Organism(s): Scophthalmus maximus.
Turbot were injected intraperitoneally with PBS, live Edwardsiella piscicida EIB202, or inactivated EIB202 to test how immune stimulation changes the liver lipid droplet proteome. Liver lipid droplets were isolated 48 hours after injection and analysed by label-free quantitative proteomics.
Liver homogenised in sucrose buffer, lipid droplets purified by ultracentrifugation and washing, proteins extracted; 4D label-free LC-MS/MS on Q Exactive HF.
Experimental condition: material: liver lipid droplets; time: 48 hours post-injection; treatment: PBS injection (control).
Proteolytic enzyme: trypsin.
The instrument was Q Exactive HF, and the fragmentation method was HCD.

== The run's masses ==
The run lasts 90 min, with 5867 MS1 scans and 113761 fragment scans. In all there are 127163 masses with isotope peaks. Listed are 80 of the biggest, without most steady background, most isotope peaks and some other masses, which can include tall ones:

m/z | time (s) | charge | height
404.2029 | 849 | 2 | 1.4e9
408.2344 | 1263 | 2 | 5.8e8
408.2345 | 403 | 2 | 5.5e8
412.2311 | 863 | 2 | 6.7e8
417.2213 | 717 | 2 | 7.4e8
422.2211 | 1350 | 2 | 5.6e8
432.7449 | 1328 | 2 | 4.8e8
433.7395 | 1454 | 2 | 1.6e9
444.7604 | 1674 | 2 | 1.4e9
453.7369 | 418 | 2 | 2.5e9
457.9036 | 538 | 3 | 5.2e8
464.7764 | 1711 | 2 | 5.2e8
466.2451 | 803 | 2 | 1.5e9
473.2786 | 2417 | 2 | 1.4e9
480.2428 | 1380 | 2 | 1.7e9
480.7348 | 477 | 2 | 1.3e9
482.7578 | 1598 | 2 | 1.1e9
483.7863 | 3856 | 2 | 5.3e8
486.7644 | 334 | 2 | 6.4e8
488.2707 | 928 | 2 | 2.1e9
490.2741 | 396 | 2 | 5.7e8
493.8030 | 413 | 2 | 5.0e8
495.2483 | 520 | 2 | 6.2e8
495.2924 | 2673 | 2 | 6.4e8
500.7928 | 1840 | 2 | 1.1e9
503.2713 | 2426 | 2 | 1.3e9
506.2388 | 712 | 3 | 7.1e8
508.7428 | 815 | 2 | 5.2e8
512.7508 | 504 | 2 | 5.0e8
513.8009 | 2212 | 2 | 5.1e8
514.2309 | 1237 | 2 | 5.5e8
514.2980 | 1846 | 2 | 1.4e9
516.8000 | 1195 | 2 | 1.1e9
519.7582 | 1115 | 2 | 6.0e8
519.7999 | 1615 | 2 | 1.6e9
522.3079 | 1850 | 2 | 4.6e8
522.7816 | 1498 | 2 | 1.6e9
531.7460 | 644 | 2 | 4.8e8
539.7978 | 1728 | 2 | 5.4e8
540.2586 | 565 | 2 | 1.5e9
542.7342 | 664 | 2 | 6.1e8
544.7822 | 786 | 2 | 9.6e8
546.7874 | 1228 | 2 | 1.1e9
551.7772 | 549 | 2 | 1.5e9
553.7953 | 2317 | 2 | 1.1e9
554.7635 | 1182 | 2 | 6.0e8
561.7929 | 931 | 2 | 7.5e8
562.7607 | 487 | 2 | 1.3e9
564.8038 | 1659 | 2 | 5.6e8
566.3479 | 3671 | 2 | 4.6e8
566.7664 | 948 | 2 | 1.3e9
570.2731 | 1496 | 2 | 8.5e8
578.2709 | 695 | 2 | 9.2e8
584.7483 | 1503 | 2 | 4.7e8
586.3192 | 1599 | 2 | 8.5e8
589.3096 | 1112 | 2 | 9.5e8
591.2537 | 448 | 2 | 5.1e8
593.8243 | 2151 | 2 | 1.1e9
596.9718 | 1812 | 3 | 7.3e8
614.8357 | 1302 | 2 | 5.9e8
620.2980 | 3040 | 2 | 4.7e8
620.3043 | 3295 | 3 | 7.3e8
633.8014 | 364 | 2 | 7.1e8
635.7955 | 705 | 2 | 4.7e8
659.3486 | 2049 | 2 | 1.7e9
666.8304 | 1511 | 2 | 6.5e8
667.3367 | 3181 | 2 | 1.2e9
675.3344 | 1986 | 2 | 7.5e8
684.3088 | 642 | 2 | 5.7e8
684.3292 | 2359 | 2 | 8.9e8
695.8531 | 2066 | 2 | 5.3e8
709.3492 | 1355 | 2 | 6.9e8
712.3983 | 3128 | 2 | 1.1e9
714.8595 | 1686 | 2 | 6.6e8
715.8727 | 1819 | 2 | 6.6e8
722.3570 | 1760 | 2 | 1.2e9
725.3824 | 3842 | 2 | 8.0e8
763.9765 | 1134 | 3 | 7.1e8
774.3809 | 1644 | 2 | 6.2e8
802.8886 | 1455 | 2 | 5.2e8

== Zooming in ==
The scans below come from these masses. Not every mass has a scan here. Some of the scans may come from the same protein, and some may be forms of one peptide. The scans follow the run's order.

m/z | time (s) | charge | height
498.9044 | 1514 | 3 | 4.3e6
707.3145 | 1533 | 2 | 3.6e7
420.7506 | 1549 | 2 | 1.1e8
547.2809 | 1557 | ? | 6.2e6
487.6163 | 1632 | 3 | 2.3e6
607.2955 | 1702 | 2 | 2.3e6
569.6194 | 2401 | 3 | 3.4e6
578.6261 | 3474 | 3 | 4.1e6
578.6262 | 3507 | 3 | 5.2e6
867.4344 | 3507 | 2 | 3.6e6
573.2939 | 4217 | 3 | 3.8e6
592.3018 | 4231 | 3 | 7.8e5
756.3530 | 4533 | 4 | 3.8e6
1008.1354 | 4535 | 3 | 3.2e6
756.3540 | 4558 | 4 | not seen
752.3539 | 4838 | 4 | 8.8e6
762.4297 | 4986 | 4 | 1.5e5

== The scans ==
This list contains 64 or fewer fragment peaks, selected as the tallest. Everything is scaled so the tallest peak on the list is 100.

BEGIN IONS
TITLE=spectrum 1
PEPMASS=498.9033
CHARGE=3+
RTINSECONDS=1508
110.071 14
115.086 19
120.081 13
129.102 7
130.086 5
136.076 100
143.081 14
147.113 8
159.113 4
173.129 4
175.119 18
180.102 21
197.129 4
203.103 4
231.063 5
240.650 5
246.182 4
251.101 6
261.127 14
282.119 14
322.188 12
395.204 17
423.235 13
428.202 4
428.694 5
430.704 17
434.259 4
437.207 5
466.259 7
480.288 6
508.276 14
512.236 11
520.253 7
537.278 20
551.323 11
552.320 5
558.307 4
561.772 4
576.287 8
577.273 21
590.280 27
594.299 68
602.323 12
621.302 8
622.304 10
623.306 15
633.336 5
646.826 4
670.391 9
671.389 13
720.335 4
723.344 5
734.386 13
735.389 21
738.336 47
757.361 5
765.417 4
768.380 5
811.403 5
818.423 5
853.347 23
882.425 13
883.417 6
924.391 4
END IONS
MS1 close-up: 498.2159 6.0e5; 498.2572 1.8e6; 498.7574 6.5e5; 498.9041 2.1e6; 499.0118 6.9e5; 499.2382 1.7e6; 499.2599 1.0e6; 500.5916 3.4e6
Match: GSHLIDDYGNTFR
Confidence: almost certain, 99%
Annotated peaks: Imm-H (110.071); Imm-F (120.081); Imm-Y (136.076); y1 (175.119); DD internal (231.063); b3 (282.119); y2 (322.188); b4 (395.204); y3 (423.235); y4-NH3 (520.253); y4 (537.278); y5-H2O (576.287); y5-NH3 (577.273); y5 (594.299); b7-H2O (720.335); b7 (738.336); y6 (757.361)

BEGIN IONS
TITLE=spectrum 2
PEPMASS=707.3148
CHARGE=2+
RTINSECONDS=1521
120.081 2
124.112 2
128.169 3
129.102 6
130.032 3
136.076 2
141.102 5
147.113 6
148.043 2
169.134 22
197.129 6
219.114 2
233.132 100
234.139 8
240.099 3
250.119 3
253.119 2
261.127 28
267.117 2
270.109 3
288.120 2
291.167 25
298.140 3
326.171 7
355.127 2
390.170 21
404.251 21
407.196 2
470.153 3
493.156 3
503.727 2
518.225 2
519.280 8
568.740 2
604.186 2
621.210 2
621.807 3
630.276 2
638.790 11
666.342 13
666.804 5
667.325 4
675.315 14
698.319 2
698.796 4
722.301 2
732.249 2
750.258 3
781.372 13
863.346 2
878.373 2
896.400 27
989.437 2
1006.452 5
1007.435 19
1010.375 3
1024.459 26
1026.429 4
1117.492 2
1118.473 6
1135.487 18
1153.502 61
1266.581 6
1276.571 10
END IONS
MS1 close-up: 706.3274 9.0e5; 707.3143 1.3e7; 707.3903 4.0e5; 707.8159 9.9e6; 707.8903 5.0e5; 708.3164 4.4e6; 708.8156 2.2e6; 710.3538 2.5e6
Match: M[Oxidation]IEQDDFDIGSK
Confidence: almost certain, 99%
Annotated peaks: Imm-F (120.081); y1-H2O (129.102); y1 (147.113); b2-CH4SO (197.129); a2 (233.132); b2 (261.127); y3 (291.167); b3-CH4SO (326.171); b3 (390.170); y4 (404.251); DDFD internal (493.156); y9-H2O++ (503.727); b4 (518.225); y5 (519.280); y10-NH3++ (568.740); y6 (666.342); precursor-CH4SO++ (675.315); precursor-NH3++ (698.796); y7 (781.372); y8 (896.400); y9-H2O (1006.452); y9-NH3 (1007.435); b8 (1010.375); y9 (1024.459); y10-H2O (1135.487); y10 (1153.502); y11 (1266.581)

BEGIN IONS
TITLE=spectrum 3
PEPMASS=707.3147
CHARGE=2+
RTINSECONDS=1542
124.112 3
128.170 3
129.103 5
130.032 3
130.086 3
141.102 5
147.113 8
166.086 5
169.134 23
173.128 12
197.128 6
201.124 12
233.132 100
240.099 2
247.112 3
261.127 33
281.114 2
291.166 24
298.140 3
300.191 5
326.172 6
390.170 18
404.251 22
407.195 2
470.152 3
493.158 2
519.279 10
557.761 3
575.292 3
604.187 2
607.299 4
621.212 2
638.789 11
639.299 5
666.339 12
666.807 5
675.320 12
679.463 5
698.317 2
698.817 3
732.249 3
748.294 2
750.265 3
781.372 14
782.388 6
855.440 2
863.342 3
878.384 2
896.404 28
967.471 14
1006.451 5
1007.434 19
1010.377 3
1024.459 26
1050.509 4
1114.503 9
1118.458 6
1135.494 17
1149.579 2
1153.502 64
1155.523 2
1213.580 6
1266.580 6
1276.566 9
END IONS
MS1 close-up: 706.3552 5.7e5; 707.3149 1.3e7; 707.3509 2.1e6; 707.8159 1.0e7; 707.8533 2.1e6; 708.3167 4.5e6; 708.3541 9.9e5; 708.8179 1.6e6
Same precursor as scan 2 and at about the same time. The peaks in common include scan 2's y4, y5, y6, y7, y8, y9, y10 and y11.
Match: M[Oxidation]IEQDDFDIGSK
Confidence: almost certain, 99%
Annotated peaks: y1-H2O (129.103); y1-NH3 (130.086); y1 (147.113); b2-CH4SO (197.128); a2 (233.132); b2 (261.127); y3 (291.166); b3-CH4SO (326.172); b3 (390.170); y4 (404.251); DDFD internal (493.158); y5 (519.279); y6 (666.339); precursor-CH4SO++ (675.320); y7 (781.372); y8-H2O (878.384); y8 (896.404); y9-H2O (1006.451); y9-NH3 (1007.434); b8 (1010.377); y9 (1024.459); y10-H2O (1135.494); y10 (1153.502); y11 (1266.580)
Likely interfering peptide: SIVM[Oxidation]ANYEETIK, 2+, precursor 707.35. Ions: b2 (201.124); b3 (300.191); y6 (782.388); y8 (967.471); y9 (1114.503); y10 (1213.580)

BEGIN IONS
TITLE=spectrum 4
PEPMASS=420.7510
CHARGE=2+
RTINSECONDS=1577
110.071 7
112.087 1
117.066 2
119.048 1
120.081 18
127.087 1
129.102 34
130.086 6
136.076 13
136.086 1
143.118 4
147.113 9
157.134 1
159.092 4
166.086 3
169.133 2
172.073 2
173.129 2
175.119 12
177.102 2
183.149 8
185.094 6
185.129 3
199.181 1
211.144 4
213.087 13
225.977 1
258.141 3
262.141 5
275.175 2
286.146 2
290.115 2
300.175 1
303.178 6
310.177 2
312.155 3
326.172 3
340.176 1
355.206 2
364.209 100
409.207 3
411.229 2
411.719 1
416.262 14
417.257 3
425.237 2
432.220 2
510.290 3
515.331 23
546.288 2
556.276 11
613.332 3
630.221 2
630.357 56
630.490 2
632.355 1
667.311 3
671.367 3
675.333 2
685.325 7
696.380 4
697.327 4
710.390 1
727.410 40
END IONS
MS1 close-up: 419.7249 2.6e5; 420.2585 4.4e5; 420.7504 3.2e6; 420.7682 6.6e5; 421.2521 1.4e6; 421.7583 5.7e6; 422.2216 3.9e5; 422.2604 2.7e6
Match: LPDVLQR
Confidence: almost certain, 99%
Annotated peaks: Imm-R-NH3 (112.087); y1 (175.119); a2 (183.149); PD-CO internal (185.094); b2 (211.144); PD internal (213.087); y2 (303.178); PDV internal (312.155); b3 (326.172); y6-H2O++ (355.206); y6++ (364.209); y3 (416.262); b4 (425.237); y4 (515.331); y5-NH3 (613.332); y5 (630.357); y6-NH3 (710.390); y6 (727.410)

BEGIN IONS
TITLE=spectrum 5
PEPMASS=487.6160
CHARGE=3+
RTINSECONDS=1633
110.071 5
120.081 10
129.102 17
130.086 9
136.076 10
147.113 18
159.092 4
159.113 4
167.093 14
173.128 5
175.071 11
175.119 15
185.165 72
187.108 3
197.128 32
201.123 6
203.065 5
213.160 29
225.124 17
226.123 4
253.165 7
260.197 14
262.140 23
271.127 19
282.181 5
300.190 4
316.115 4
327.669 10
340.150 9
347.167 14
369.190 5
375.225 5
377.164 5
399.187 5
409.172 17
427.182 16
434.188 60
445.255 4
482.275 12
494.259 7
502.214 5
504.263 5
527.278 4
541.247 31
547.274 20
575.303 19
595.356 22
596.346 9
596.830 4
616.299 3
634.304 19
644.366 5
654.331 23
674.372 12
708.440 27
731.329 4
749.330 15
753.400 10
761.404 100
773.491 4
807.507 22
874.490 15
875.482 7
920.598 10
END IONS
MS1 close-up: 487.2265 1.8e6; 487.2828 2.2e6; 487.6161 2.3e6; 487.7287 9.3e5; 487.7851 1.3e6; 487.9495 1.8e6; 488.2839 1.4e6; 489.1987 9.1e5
Match: LRPDILVIH[Carbamidomethyl]GDR
Confidence: more likely than not, 75%
Close rivals: other (less likely, 25%)
Annotated peaks: Imm-H (110.071); y1 (175.119); b2-NH3 (253.165); y4++ (271.127); y5++ (327.669); y3 (347.167); RPD internal (369.190); b4 (482.275); y4 (541.247); b5 (595.356); y5 (654.331); y11++ (674.372); b6 (708.440); y6 (753.400); b7 (807.507); b8 (920.598)

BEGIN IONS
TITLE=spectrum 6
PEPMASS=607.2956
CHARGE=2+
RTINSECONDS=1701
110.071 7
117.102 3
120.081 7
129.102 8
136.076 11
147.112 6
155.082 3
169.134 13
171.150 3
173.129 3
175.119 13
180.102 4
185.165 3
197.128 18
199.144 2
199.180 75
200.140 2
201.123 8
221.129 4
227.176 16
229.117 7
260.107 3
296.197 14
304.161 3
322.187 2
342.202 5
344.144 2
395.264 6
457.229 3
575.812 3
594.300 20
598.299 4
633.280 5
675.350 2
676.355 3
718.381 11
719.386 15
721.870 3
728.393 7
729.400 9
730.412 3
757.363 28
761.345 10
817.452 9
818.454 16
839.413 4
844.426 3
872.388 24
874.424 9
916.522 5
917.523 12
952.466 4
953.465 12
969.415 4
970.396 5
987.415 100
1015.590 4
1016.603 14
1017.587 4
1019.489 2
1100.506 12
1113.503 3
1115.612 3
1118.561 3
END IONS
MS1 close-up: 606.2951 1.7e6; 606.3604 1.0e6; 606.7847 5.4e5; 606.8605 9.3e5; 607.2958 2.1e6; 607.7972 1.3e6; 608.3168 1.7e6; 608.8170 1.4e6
Against scan 1, the neutral mass is about 281.11 Da lighter. Recurring here: scan 1's y1, y2, y5 and y6. Shifted by that mass: that scan's b7 to 457.229 (b4 here).
Match: LIDDYGNTFR
Confidence: almost certain, 99%
Annotated peaks: Imm-F (120.081); Imm-Y (136.076); y1 (175.119); a2 (199.180); ID-CO internal (201.123); b2 (227.176); ID internal (229.117); y2 (322.187); b3 (342.202); IDD internal (344.144); b4 (457.229); y5 (594.300); y6 (757.363); y7 (872.388); y8-H2O (969.415); y8-NH3 (970.396); y8 (987.415); y9 (1100.506)

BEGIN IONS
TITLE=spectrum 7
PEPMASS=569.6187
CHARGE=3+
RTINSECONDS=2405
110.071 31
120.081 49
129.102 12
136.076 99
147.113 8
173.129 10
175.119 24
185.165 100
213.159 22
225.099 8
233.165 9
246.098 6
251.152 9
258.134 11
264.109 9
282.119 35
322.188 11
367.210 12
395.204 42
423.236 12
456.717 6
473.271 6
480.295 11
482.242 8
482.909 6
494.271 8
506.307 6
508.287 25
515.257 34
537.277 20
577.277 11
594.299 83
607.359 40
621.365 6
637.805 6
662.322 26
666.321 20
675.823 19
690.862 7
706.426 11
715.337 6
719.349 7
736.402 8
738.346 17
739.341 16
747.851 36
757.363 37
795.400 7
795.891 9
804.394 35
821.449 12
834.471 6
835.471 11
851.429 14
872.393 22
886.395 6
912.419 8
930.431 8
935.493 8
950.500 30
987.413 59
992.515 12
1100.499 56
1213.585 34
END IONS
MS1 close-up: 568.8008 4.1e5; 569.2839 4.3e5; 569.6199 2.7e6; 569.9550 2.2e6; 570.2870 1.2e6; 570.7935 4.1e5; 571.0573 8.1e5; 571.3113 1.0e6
Compared with scan 1, this peptide measures about 212.15 Da heavier. The peaks in common include scan 1's y1, y2, y3, y4, y5 and y6. Moved by the same mass: that scan's b3 to 494.271 (b5 here), b4 to 607.359 (b6 here), b7 to 950.500 (b9 here).
Match: VLGSHLIDDYGNTFR
Confidence: almost certain, 99%
Annotated peaks: Imm-H (110.071); Imm-F (120.081); Imm-Y (136.076); y1 (175.119); a2 (185.165); b2 (213.159); SH internal (225.099); HL internal (251.152); GSH-H2O internal (264.109); GSH internal (282.119); y2 (322.188); LGSH internal (395.204); y3 (423.236); b5 (494.271); y4 (537.277); y5-NH3 (577.277); y5 (594.299); b6 (607.359); y11++ (675.823); y12++ (719.349); y13++ (747.851); y6 (757.363); y14++ (804.394); b8 (835.471); y7 (872.393); b9 (950.500); y8 (987.413); y9 (1100.499); y10 (1213.585)

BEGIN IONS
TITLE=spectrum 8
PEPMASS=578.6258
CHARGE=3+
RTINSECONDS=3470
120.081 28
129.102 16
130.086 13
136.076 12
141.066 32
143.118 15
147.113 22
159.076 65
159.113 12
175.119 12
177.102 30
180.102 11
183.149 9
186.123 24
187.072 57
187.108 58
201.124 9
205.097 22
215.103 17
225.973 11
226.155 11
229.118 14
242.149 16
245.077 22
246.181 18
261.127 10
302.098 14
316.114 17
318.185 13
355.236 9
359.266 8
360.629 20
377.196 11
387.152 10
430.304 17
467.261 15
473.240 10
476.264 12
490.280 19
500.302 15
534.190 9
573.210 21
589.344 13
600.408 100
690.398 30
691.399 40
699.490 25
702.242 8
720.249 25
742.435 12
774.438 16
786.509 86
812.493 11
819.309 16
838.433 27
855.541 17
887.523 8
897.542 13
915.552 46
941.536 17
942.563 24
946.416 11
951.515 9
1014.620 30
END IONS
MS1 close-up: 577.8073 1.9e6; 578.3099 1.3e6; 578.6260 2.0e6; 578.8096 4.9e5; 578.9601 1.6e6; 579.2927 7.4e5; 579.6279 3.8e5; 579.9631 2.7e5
Match: GEDEAAM[Oxidation]VESVGLALVK
Confidence: almost certain, 99%
Annotated peaks: y1-H2O (129.102); y1-NH3 (130.086); y1 (147.113); a2 (159.076); SV-CO internal (159.113); b2 (187.072); SV internal (187.108); VE-CO internal (201.124); VE internal (229.118); GLA internal (242.149); ED internal (245.077); y2 (246.181); b3 (302.098); DEA internal (316.114); GLAL internal (355.236); y3 (359.266); DEAA internal (387.152); y4 (430.304); b6 (573.210); y6 (600.408); b7-H2O (702.242); b7 (720.249); y8 (786.509); y9-H2O (897.542); y9 (915.552); y10 (1014.620)

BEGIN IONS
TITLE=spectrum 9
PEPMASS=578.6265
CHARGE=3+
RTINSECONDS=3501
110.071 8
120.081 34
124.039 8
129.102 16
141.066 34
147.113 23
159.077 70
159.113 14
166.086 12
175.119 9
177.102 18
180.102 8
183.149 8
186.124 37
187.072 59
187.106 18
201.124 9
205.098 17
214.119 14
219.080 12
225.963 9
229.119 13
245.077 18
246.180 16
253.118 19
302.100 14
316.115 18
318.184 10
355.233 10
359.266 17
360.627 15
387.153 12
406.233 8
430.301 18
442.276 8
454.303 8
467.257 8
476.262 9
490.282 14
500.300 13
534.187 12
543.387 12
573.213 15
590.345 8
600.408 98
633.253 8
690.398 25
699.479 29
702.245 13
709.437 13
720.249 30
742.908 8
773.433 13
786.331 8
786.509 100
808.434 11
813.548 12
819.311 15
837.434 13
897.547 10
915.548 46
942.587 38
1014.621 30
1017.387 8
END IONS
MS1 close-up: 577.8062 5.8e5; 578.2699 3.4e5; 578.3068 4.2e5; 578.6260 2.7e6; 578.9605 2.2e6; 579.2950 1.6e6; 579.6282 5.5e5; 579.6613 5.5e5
The same precursor as scan 8. Recurring here: that scan's y1, y2, y3, y4, y6, y8, y9 and y10.
Match: GEDEAAM[Oxidation]VESVGLALVK
Confidence: almost certain, 99%
Annotated peaks: y1-H2O (129.102); y1 (147.113); a2 (159.077); SV-CO internal (159.113); b2 (187.072); SV internal (187.106); VE-CO internal (201.124); AM[Oxidation] internal (219.080); VE internal (229.119); ED internal (245.077); y2 (246.180); b3 (302.100); DEA internal (316.115); GLAL internal (355.233); y3 (359.266); DEAA internal (387.153); y4 (430.301); y5 (543.387); b6 (573.213); y6 (600.408); y7 (699.479); b7-H2O (702.245); b7 (720.249); y8 (786.509); b8 (819.311); y9-H2O (897.547); y9 (915.548); y10 (1014.621); b10-H2O (1017.387)
Likely interfering peptide: GFLM[Oxidation]TVIAMR, 2+, precursor 577.81. Ions: y1 (175.119); b2 (205.098); b3 (318.184); y4 (490.282); y6 (690.398); y7 (837.434)

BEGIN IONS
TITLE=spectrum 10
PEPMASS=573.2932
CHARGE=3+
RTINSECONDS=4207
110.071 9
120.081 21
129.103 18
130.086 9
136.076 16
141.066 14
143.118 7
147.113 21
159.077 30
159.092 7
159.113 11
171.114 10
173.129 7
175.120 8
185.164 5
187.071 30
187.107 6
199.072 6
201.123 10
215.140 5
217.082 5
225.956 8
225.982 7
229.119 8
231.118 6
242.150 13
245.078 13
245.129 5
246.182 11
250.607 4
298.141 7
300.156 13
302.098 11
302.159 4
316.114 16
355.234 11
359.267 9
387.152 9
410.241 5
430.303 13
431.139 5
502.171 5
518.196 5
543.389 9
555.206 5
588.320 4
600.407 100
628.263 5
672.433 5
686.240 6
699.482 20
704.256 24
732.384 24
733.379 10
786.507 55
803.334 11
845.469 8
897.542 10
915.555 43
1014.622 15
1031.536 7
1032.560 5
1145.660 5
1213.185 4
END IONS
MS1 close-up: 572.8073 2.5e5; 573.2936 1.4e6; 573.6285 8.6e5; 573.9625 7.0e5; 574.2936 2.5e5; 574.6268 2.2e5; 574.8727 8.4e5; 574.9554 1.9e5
Against scan 8, the neutral mass is about 16.00 Da lighter. The peaks in common include scan 8's y1, y2, y3, y4, y6, y8, y9 and y10. Shifted by that mass: scan 8's b7 to 704.256.
Match: GEDEAAMVESVGLALVK
Confidence: almost certain, 99%
Annotated peaks: y1-H2O (129.103); y1-NH3 (130.086); GL-CO internal (143.118); y1 (147.113); a2 (159.077); SV-CO internal (159.113); GL internal (171.114); b2 (187.071); SV internal (187.107); ES-H2O internal (199.072); VE-CO internal (201.123); ES internal (217.082); VE internal (229.119); MV internal (231.118); GLA internal (242.150); ED internal (245.078); y2 (246.182); b3 (302.098); DEA internal (316.114); GLAL internal (355.234); y3 (359.267); DEAA internal (387.152); y4 (430.303); b4 (431.139); b5 (502.171); y5 (543.389); b6-H2O (555.206); y6 (600.407); b7-H2O (686.240); y7 (699.482); b7 (704.256); y8 (786.507); b8 (803.334); y9-H2O (897.542); y9 (915.555); y10 (1014.622); y11 (1145.660)

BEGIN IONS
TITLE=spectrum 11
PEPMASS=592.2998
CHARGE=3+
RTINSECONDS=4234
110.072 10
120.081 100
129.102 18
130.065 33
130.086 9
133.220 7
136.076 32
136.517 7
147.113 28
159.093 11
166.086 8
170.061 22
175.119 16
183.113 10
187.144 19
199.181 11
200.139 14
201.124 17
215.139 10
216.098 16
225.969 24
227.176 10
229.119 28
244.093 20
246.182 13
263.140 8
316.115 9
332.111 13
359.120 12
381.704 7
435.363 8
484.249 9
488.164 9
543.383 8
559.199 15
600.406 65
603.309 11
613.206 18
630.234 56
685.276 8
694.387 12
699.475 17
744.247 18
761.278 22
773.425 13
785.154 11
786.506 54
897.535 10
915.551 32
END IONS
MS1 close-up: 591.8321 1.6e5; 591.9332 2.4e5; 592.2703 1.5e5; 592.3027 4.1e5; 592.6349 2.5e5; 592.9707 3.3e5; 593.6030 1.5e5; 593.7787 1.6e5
Against scan 10, this peptide measures about 57.02 Da heavier. Shared peaks include scan 10's y1, y2, y5, y6, y7, y8 and y9. Moved by the same mass: that scan's b2 to 244.093, b3 to 359.120, b4 to 488.164, b5 to 559.199, b7 to 761.278.
Match: [Carbamidomethyl]-GEDEAAMVESVGLALVK
Confidence: more likely than not, 70%
Close rivals: other (less likely, 30%)
Annotated peaks: y1-H2O (129.102); y1-NH3 (130.086); y1 (147.113); VE-CO internal (201.124); a2 (216.098); VE internal (229.119); b2 (244.093); y2 (246.182); DEA internal (316.115); b3 (359.120); b4 (488.164); y5 (543.383); b5 (559.199); y6 (600.406); b6 (630.234); y7 (699.475); b7 (761.278); y8 (786.506); y9-H2O (897.535); y9 (915.551)

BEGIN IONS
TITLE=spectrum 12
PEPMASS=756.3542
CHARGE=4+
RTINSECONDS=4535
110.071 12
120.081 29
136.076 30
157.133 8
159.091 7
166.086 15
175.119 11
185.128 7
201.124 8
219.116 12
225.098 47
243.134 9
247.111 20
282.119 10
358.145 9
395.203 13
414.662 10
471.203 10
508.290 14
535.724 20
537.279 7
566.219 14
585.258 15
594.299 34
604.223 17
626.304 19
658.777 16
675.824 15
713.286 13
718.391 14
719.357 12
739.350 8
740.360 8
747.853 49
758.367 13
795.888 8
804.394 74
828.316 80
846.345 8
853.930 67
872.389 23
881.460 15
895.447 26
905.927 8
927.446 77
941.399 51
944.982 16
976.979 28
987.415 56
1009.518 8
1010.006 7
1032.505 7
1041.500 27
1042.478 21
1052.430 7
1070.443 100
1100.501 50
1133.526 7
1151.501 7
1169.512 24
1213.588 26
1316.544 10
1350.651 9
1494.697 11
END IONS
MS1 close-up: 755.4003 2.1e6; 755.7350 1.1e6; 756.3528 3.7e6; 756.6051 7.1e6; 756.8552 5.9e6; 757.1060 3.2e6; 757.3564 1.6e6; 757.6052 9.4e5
Compared with scan 7, the neutral mass is about 1315.55 Da heavier. Shared peaks include scan 7's y5, y7, y8, y9, y10, y11++, y13++ and y14++.
Match: SHPDEFDLEVM[Oxidation]VLGSHLIDDYGNTFR
Confidence: almost certain, 99%
Annotated peaks: Imm-H (110.071); Imm-F (120.081); Imm-Y (136.076); y1 (175.119); VM[Oxidation]-CO internal (219.116); b2 (225.098); LE internal (243.134); VM[Oxidation] internal (247.111); GSH internal (282.119); LGSH internal (395.203); b7++ (414.662); b8++ (471.203); b9++ (535.724); y4 (537.279); b5 (566.219); b10++ (585.258); y5 (594.299); PDEFD internal (604.223); b11++ (658.777); y11++ (675.824); b6 (713.286); y6-H2O (739.350); y13++ (747.853); y14-NH3++ (795.888); y14++ (804.394); b7 (828.316); y15++ (853.930); y7 (872.389); y16-CH4SO++ (895.447); y16++ (927.446); b8 (941.399); y17-CH4SO++ (944.982); y17++ (976.979); y8 (987.415); y18-H2O++ (1032.505); y18++ (1041.500); b9-H2O (1052.430); b9 (1070.443); y9 (1100.501); b20++ (1133.526); b10-H2O (1151.501); b10 (1169.512); y10 (1213.588); b11 (1316.544); y11 (1350.651); y13 (1494.697)

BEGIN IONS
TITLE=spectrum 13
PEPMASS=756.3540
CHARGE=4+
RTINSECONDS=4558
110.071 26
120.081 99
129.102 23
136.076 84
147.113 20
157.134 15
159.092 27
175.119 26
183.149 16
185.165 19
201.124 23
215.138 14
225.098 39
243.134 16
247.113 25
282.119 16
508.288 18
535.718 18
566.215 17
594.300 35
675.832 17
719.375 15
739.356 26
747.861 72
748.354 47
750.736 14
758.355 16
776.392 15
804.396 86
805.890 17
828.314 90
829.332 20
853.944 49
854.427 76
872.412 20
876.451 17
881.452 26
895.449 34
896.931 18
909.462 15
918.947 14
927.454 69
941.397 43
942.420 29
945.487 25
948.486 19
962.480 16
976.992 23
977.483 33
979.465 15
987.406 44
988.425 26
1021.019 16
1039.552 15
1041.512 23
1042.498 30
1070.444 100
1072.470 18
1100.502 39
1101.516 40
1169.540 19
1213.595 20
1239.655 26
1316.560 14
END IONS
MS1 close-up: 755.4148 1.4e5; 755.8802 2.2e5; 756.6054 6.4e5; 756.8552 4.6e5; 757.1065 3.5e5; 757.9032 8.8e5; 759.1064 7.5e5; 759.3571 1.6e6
Same precursor as scan 12 and at about the same time. Recurring here: scan 12's y10, y11++, y13++, y14++, y15++, y16++, y17++ and y18++.
Match: SHPDEFDLEVM[Oxidation]VLGSHLIDDYGNTFR
Confidence: almost certain, 99%
Annotated peaks: Imm-H (110.071); Imm-F (120.081); Imm-Y (136.076); y1 (175.119); LE-CO internal (215.138); b2 (225.098); LE internal (243.134); VM[Oxidation] internal (247.113); GSH internal (282.119); b9++ (535.718); b5 (566.215); y5 (594.300); y11++ (675.832); y6-H2O (739.356); y13++ (747.861); y14++ (804.396); b7 (828.314); y15++ (853.944); y16-CH4SO++ (895.449); y16-NH3++ (918.947); y16++ (927.454); b8 (941.397); y17++ (976.992); y8 (987.406); y18++ (1041.512); b9 (1070.444); y9 (1100.502); y10 (1213.595); b11 (1316.560)

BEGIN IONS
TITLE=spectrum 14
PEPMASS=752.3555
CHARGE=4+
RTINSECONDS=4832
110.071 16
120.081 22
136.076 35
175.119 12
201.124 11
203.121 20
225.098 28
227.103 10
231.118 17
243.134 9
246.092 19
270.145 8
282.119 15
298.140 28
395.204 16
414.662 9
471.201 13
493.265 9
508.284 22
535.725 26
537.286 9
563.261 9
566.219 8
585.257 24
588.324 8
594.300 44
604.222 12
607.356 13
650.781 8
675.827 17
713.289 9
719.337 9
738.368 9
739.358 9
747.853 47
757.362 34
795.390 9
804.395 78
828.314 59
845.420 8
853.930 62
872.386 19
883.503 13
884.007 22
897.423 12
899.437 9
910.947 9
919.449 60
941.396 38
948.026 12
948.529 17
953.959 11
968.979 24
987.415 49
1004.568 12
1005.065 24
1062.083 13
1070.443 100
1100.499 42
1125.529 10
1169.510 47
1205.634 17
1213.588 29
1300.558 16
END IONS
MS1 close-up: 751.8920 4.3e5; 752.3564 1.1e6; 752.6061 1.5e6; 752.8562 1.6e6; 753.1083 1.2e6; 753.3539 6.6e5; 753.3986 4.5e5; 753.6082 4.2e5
Compared with scan 13, the neutral mass is about 15.99 Da lighter. Recurring here: that scan's y5, y8, y9, y10, y11++, y13++, y14++ and y15++. Moved by the same mass, divided by the ion's charge: that scan's b11 to 1300.558, y16++ to 919.449, y17++ to 968.979.
Match: SHPDEFDLEVMVLGSHLIDDYGNTFR
Confidence: almost certain, 99%
Annotated peaks: Imm-H (110.071); Imm-F (120.081); Imm-Y (136.076); y1 (175.119); VM-CO internal (203.121); b2 (225.098); VM internal (231.118); LE internal (243.134); GSH internal (282.119); LGSH internal (395.204); b7++ (414.662); b8++ (471.201); b9++ (535.725); b5 (566.219); b10++ (585.257); y5 (594.300); PDEFD internal (604.222); b11++ (650.781); y11++ (675.827); b6 (713.289); y12++ (719.337); y6-H2O (739.358); y13++ (747.853); y6 (757.362); y14-H2O++ (795.390); y14++ (804.395); b7 (828.314); y15-NH3++ (845.420); y15++ (853.930); y7 (872.386); b16++ (897.423); y16-NH3++ (910.947); y16++ (919.449); b8 (941.396); b17++ (953.959); y17++ (968.979); y8 (987.415); b9 (1070.443); y9 (1100.499); b20++ (1125.529); b10 (1169.510); y10 (1213.588); b11 (1300.558)

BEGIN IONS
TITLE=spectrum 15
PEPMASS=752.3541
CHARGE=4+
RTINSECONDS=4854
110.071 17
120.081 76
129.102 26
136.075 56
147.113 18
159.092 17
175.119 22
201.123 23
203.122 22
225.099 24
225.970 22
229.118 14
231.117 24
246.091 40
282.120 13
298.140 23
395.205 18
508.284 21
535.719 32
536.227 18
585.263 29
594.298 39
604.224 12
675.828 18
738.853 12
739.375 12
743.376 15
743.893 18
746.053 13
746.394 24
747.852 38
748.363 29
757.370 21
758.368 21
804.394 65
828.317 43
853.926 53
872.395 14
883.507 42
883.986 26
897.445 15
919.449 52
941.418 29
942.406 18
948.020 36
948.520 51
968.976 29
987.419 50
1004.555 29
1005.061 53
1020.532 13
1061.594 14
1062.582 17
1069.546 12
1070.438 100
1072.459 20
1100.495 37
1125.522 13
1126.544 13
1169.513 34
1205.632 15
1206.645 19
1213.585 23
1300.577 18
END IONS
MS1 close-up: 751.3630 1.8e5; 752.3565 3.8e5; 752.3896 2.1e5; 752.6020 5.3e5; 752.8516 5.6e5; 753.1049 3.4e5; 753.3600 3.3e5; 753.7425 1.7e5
Same precursor as scan 14 and at about the same time. Shared peaks include scan 14's y9, y10, y11++, y13++, y14++, y15++, y16++ and y17++.
Match: SHPDEFDLEVMVLGSHLIDDYGNTFR
Confidence: almost certain, 99%
Annotated peaks: Imm-H (110.071); Imm-F (120.081); Imm-Y (136.075); y1 (175.119); DL-CO internal (201.123); VM-CO internal (203.122); b2 (225.099); DL internal (229.118); VM internal (231.117); GSH internal (282.120); LGSH internal (395.205); b9++ (535.719); b10++ (585.263); y5 (594.298); PDEFD internal (604.224); y11++ (675.828); y13-H2O++ (738.853); y13++ (747.852); y6 (757.370); y14++ (804.394); b7 (828.317); y15++ (853.926); y7 (872.395); y16++ (919.449); b8 (941.418); y17++ (968.976); y8 (987.419); b9 (1070.438); y9 (1100.495); b20++ (1125.522); b10 (1169.513); y10 (1213.585); b11 (1300.577)

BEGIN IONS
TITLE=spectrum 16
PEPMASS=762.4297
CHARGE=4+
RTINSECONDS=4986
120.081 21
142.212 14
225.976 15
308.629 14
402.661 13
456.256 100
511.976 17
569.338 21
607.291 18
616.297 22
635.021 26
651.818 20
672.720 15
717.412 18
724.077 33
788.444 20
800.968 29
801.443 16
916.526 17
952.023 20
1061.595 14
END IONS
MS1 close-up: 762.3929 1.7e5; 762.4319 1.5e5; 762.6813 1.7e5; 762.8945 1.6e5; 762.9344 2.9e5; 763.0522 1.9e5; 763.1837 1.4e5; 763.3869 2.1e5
Match: LRPDILVIHGDRFDALALATAAALMNIR
Confidence: about even, 60%
Close rivals: other (about even, 40%)
Annotated peaks: Imm-F (120.081); b17+++ (635.021); b18+++ (672.720); y6 (717.412); y7 (788.444); b16++ (916.526); b17++ (952.023)

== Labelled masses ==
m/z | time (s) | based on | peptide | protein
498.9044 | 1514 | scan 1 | GSHLIDDYGNTFR | Bifunctional UDP-N-acetylglucosamine 2-epimerase/N-acetylmannosamine kinase (A0A2U9BPI2)
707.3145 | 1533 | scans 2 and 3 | M[Oxidation]IEQDDFDIGSK | Bifunctional UDP-N-acetylglucosamine 2-epimerase/N-acetylmannosamine kinase (A0A2U9BPI2)
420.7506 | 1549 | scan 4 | LPDVLQR | Bifunctional UDP-N-acetylglucosamine 2-epimerase/N-acetylmannosamine kinase (A0A2U9BPI2)
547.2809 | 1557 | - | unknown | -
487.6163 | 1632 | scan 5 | LRPDILVIH[Carbamidomethyl]GDR (uncertain) | Bifunctional UDP-N-acetylglucosamine 2-epimerase/N-acetylmannosamine kinase (A0A2U9BPI2), if the peptide is right
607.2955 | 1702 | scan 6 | LIDDYGNTFR | Bifunctional UDP-N-acetylglucosamine 2-epimerase/N-acetylmannosamine kinase (A0A2U9BPI2)
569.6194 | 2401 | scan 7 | VLGSHLIDDYGNTFR | Bifunctional UDP-N-acetylglucosamine 2-epimerase/N-acetylmannosamine kinase (A0A2U9BPI2)
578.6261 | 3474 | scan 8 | GEDEAAM[Oxidation]VESVGLALVK | Bifunctional UDP-N-acetylglucosamine 2-epimerase/N-acetylmannosamine kinase (A0A2U9BPI2)
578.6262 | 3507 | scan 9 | GEDEAAM[Oxidation]VESVGLALVK | Bifunctional UDP-N-acetylglucosamine 2-epimerase/N-acetylmannosamine kinase (A0A2U9BPI2)
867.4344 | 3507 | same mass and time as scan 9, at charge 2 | GEDEAAM[Oxidation]VESVGLALVK | Bifunctional UDP-N-acetylglucosamine 2-epimerase/N-acetylmannosamine kinase (A0A2U9BPI2)
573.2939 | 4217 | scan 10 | GEDEAAMVESVGLALVK | Bifunctional UDP-N-acetylglucosamine 2-epimerase/N-acetylmannosamine kinase (A0A2U9BPI2)
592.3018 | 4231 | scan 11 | [Carbamidomethyl]-GEDEAAMVESVGLALVK (uncertain) | Bifunctional UDP-N-acetylglucosamine 2-epimerase/N-acetylmannosamine kinase (A0A2U9BPI2), if the peptide is right
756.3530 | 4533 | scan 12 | SHPDEFDLEVM[Oxidation]VLGSHLIDDYGNTFR | Bifunctional UDP-N-acetylglucosamine 2-epimerase/N-acetylmannosamine kinase (A0A2U9BPI2)
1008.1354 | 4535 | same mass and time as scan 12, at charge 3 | SHPDEFDLEVM[Oxidation]VLGSHLIDDYGNTFR | Bifunctional UDP-N-acetylglucosamine 2-epimerase/N-acetylmannosamine kinase (A0A2U9BPI2)
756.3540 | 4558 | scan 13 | SHPDEFDLEVM[Oxidation]VLGSHLIDDYGNTFR | Bifunctional UDP-N-acetylglucosamine 2-epimerase/N-acetylmannosamine kinase (A0A2U9BPI2)
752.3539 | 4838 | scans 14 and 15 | SHPDEFDLEVMVLGSHLIDDYGNTFR | Bifunctional UDP-N-acetylglucosamine 2-epimerase/N-acetylmannosamine kinase (A0A2U9BPI2)
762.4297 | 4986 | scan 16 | LRPDILVIHGDRFDALALATAAALMNIR (uncertain) | Bifunctional UDP-N-acetylglucosamine 2-epimerase/N-acetylmannosamine kinase (A0A2U9BPI2), if the peptide is right

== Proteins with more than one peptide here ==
- Scans 1, 2, 3, 4, 6, 7, 8, 9, 10, 12, 13, 14 and 15: 7 peptides of Bifunctional UDP-N-acetylglucosamine 2-epimerase/N-acetylmannosamine kinase (SMAX5B_007359, A0A2U9BPI2). These scans cover residues 82-119 and 126-149 of its 1017 residues. Scans 5, 11 and 16 may belong here too.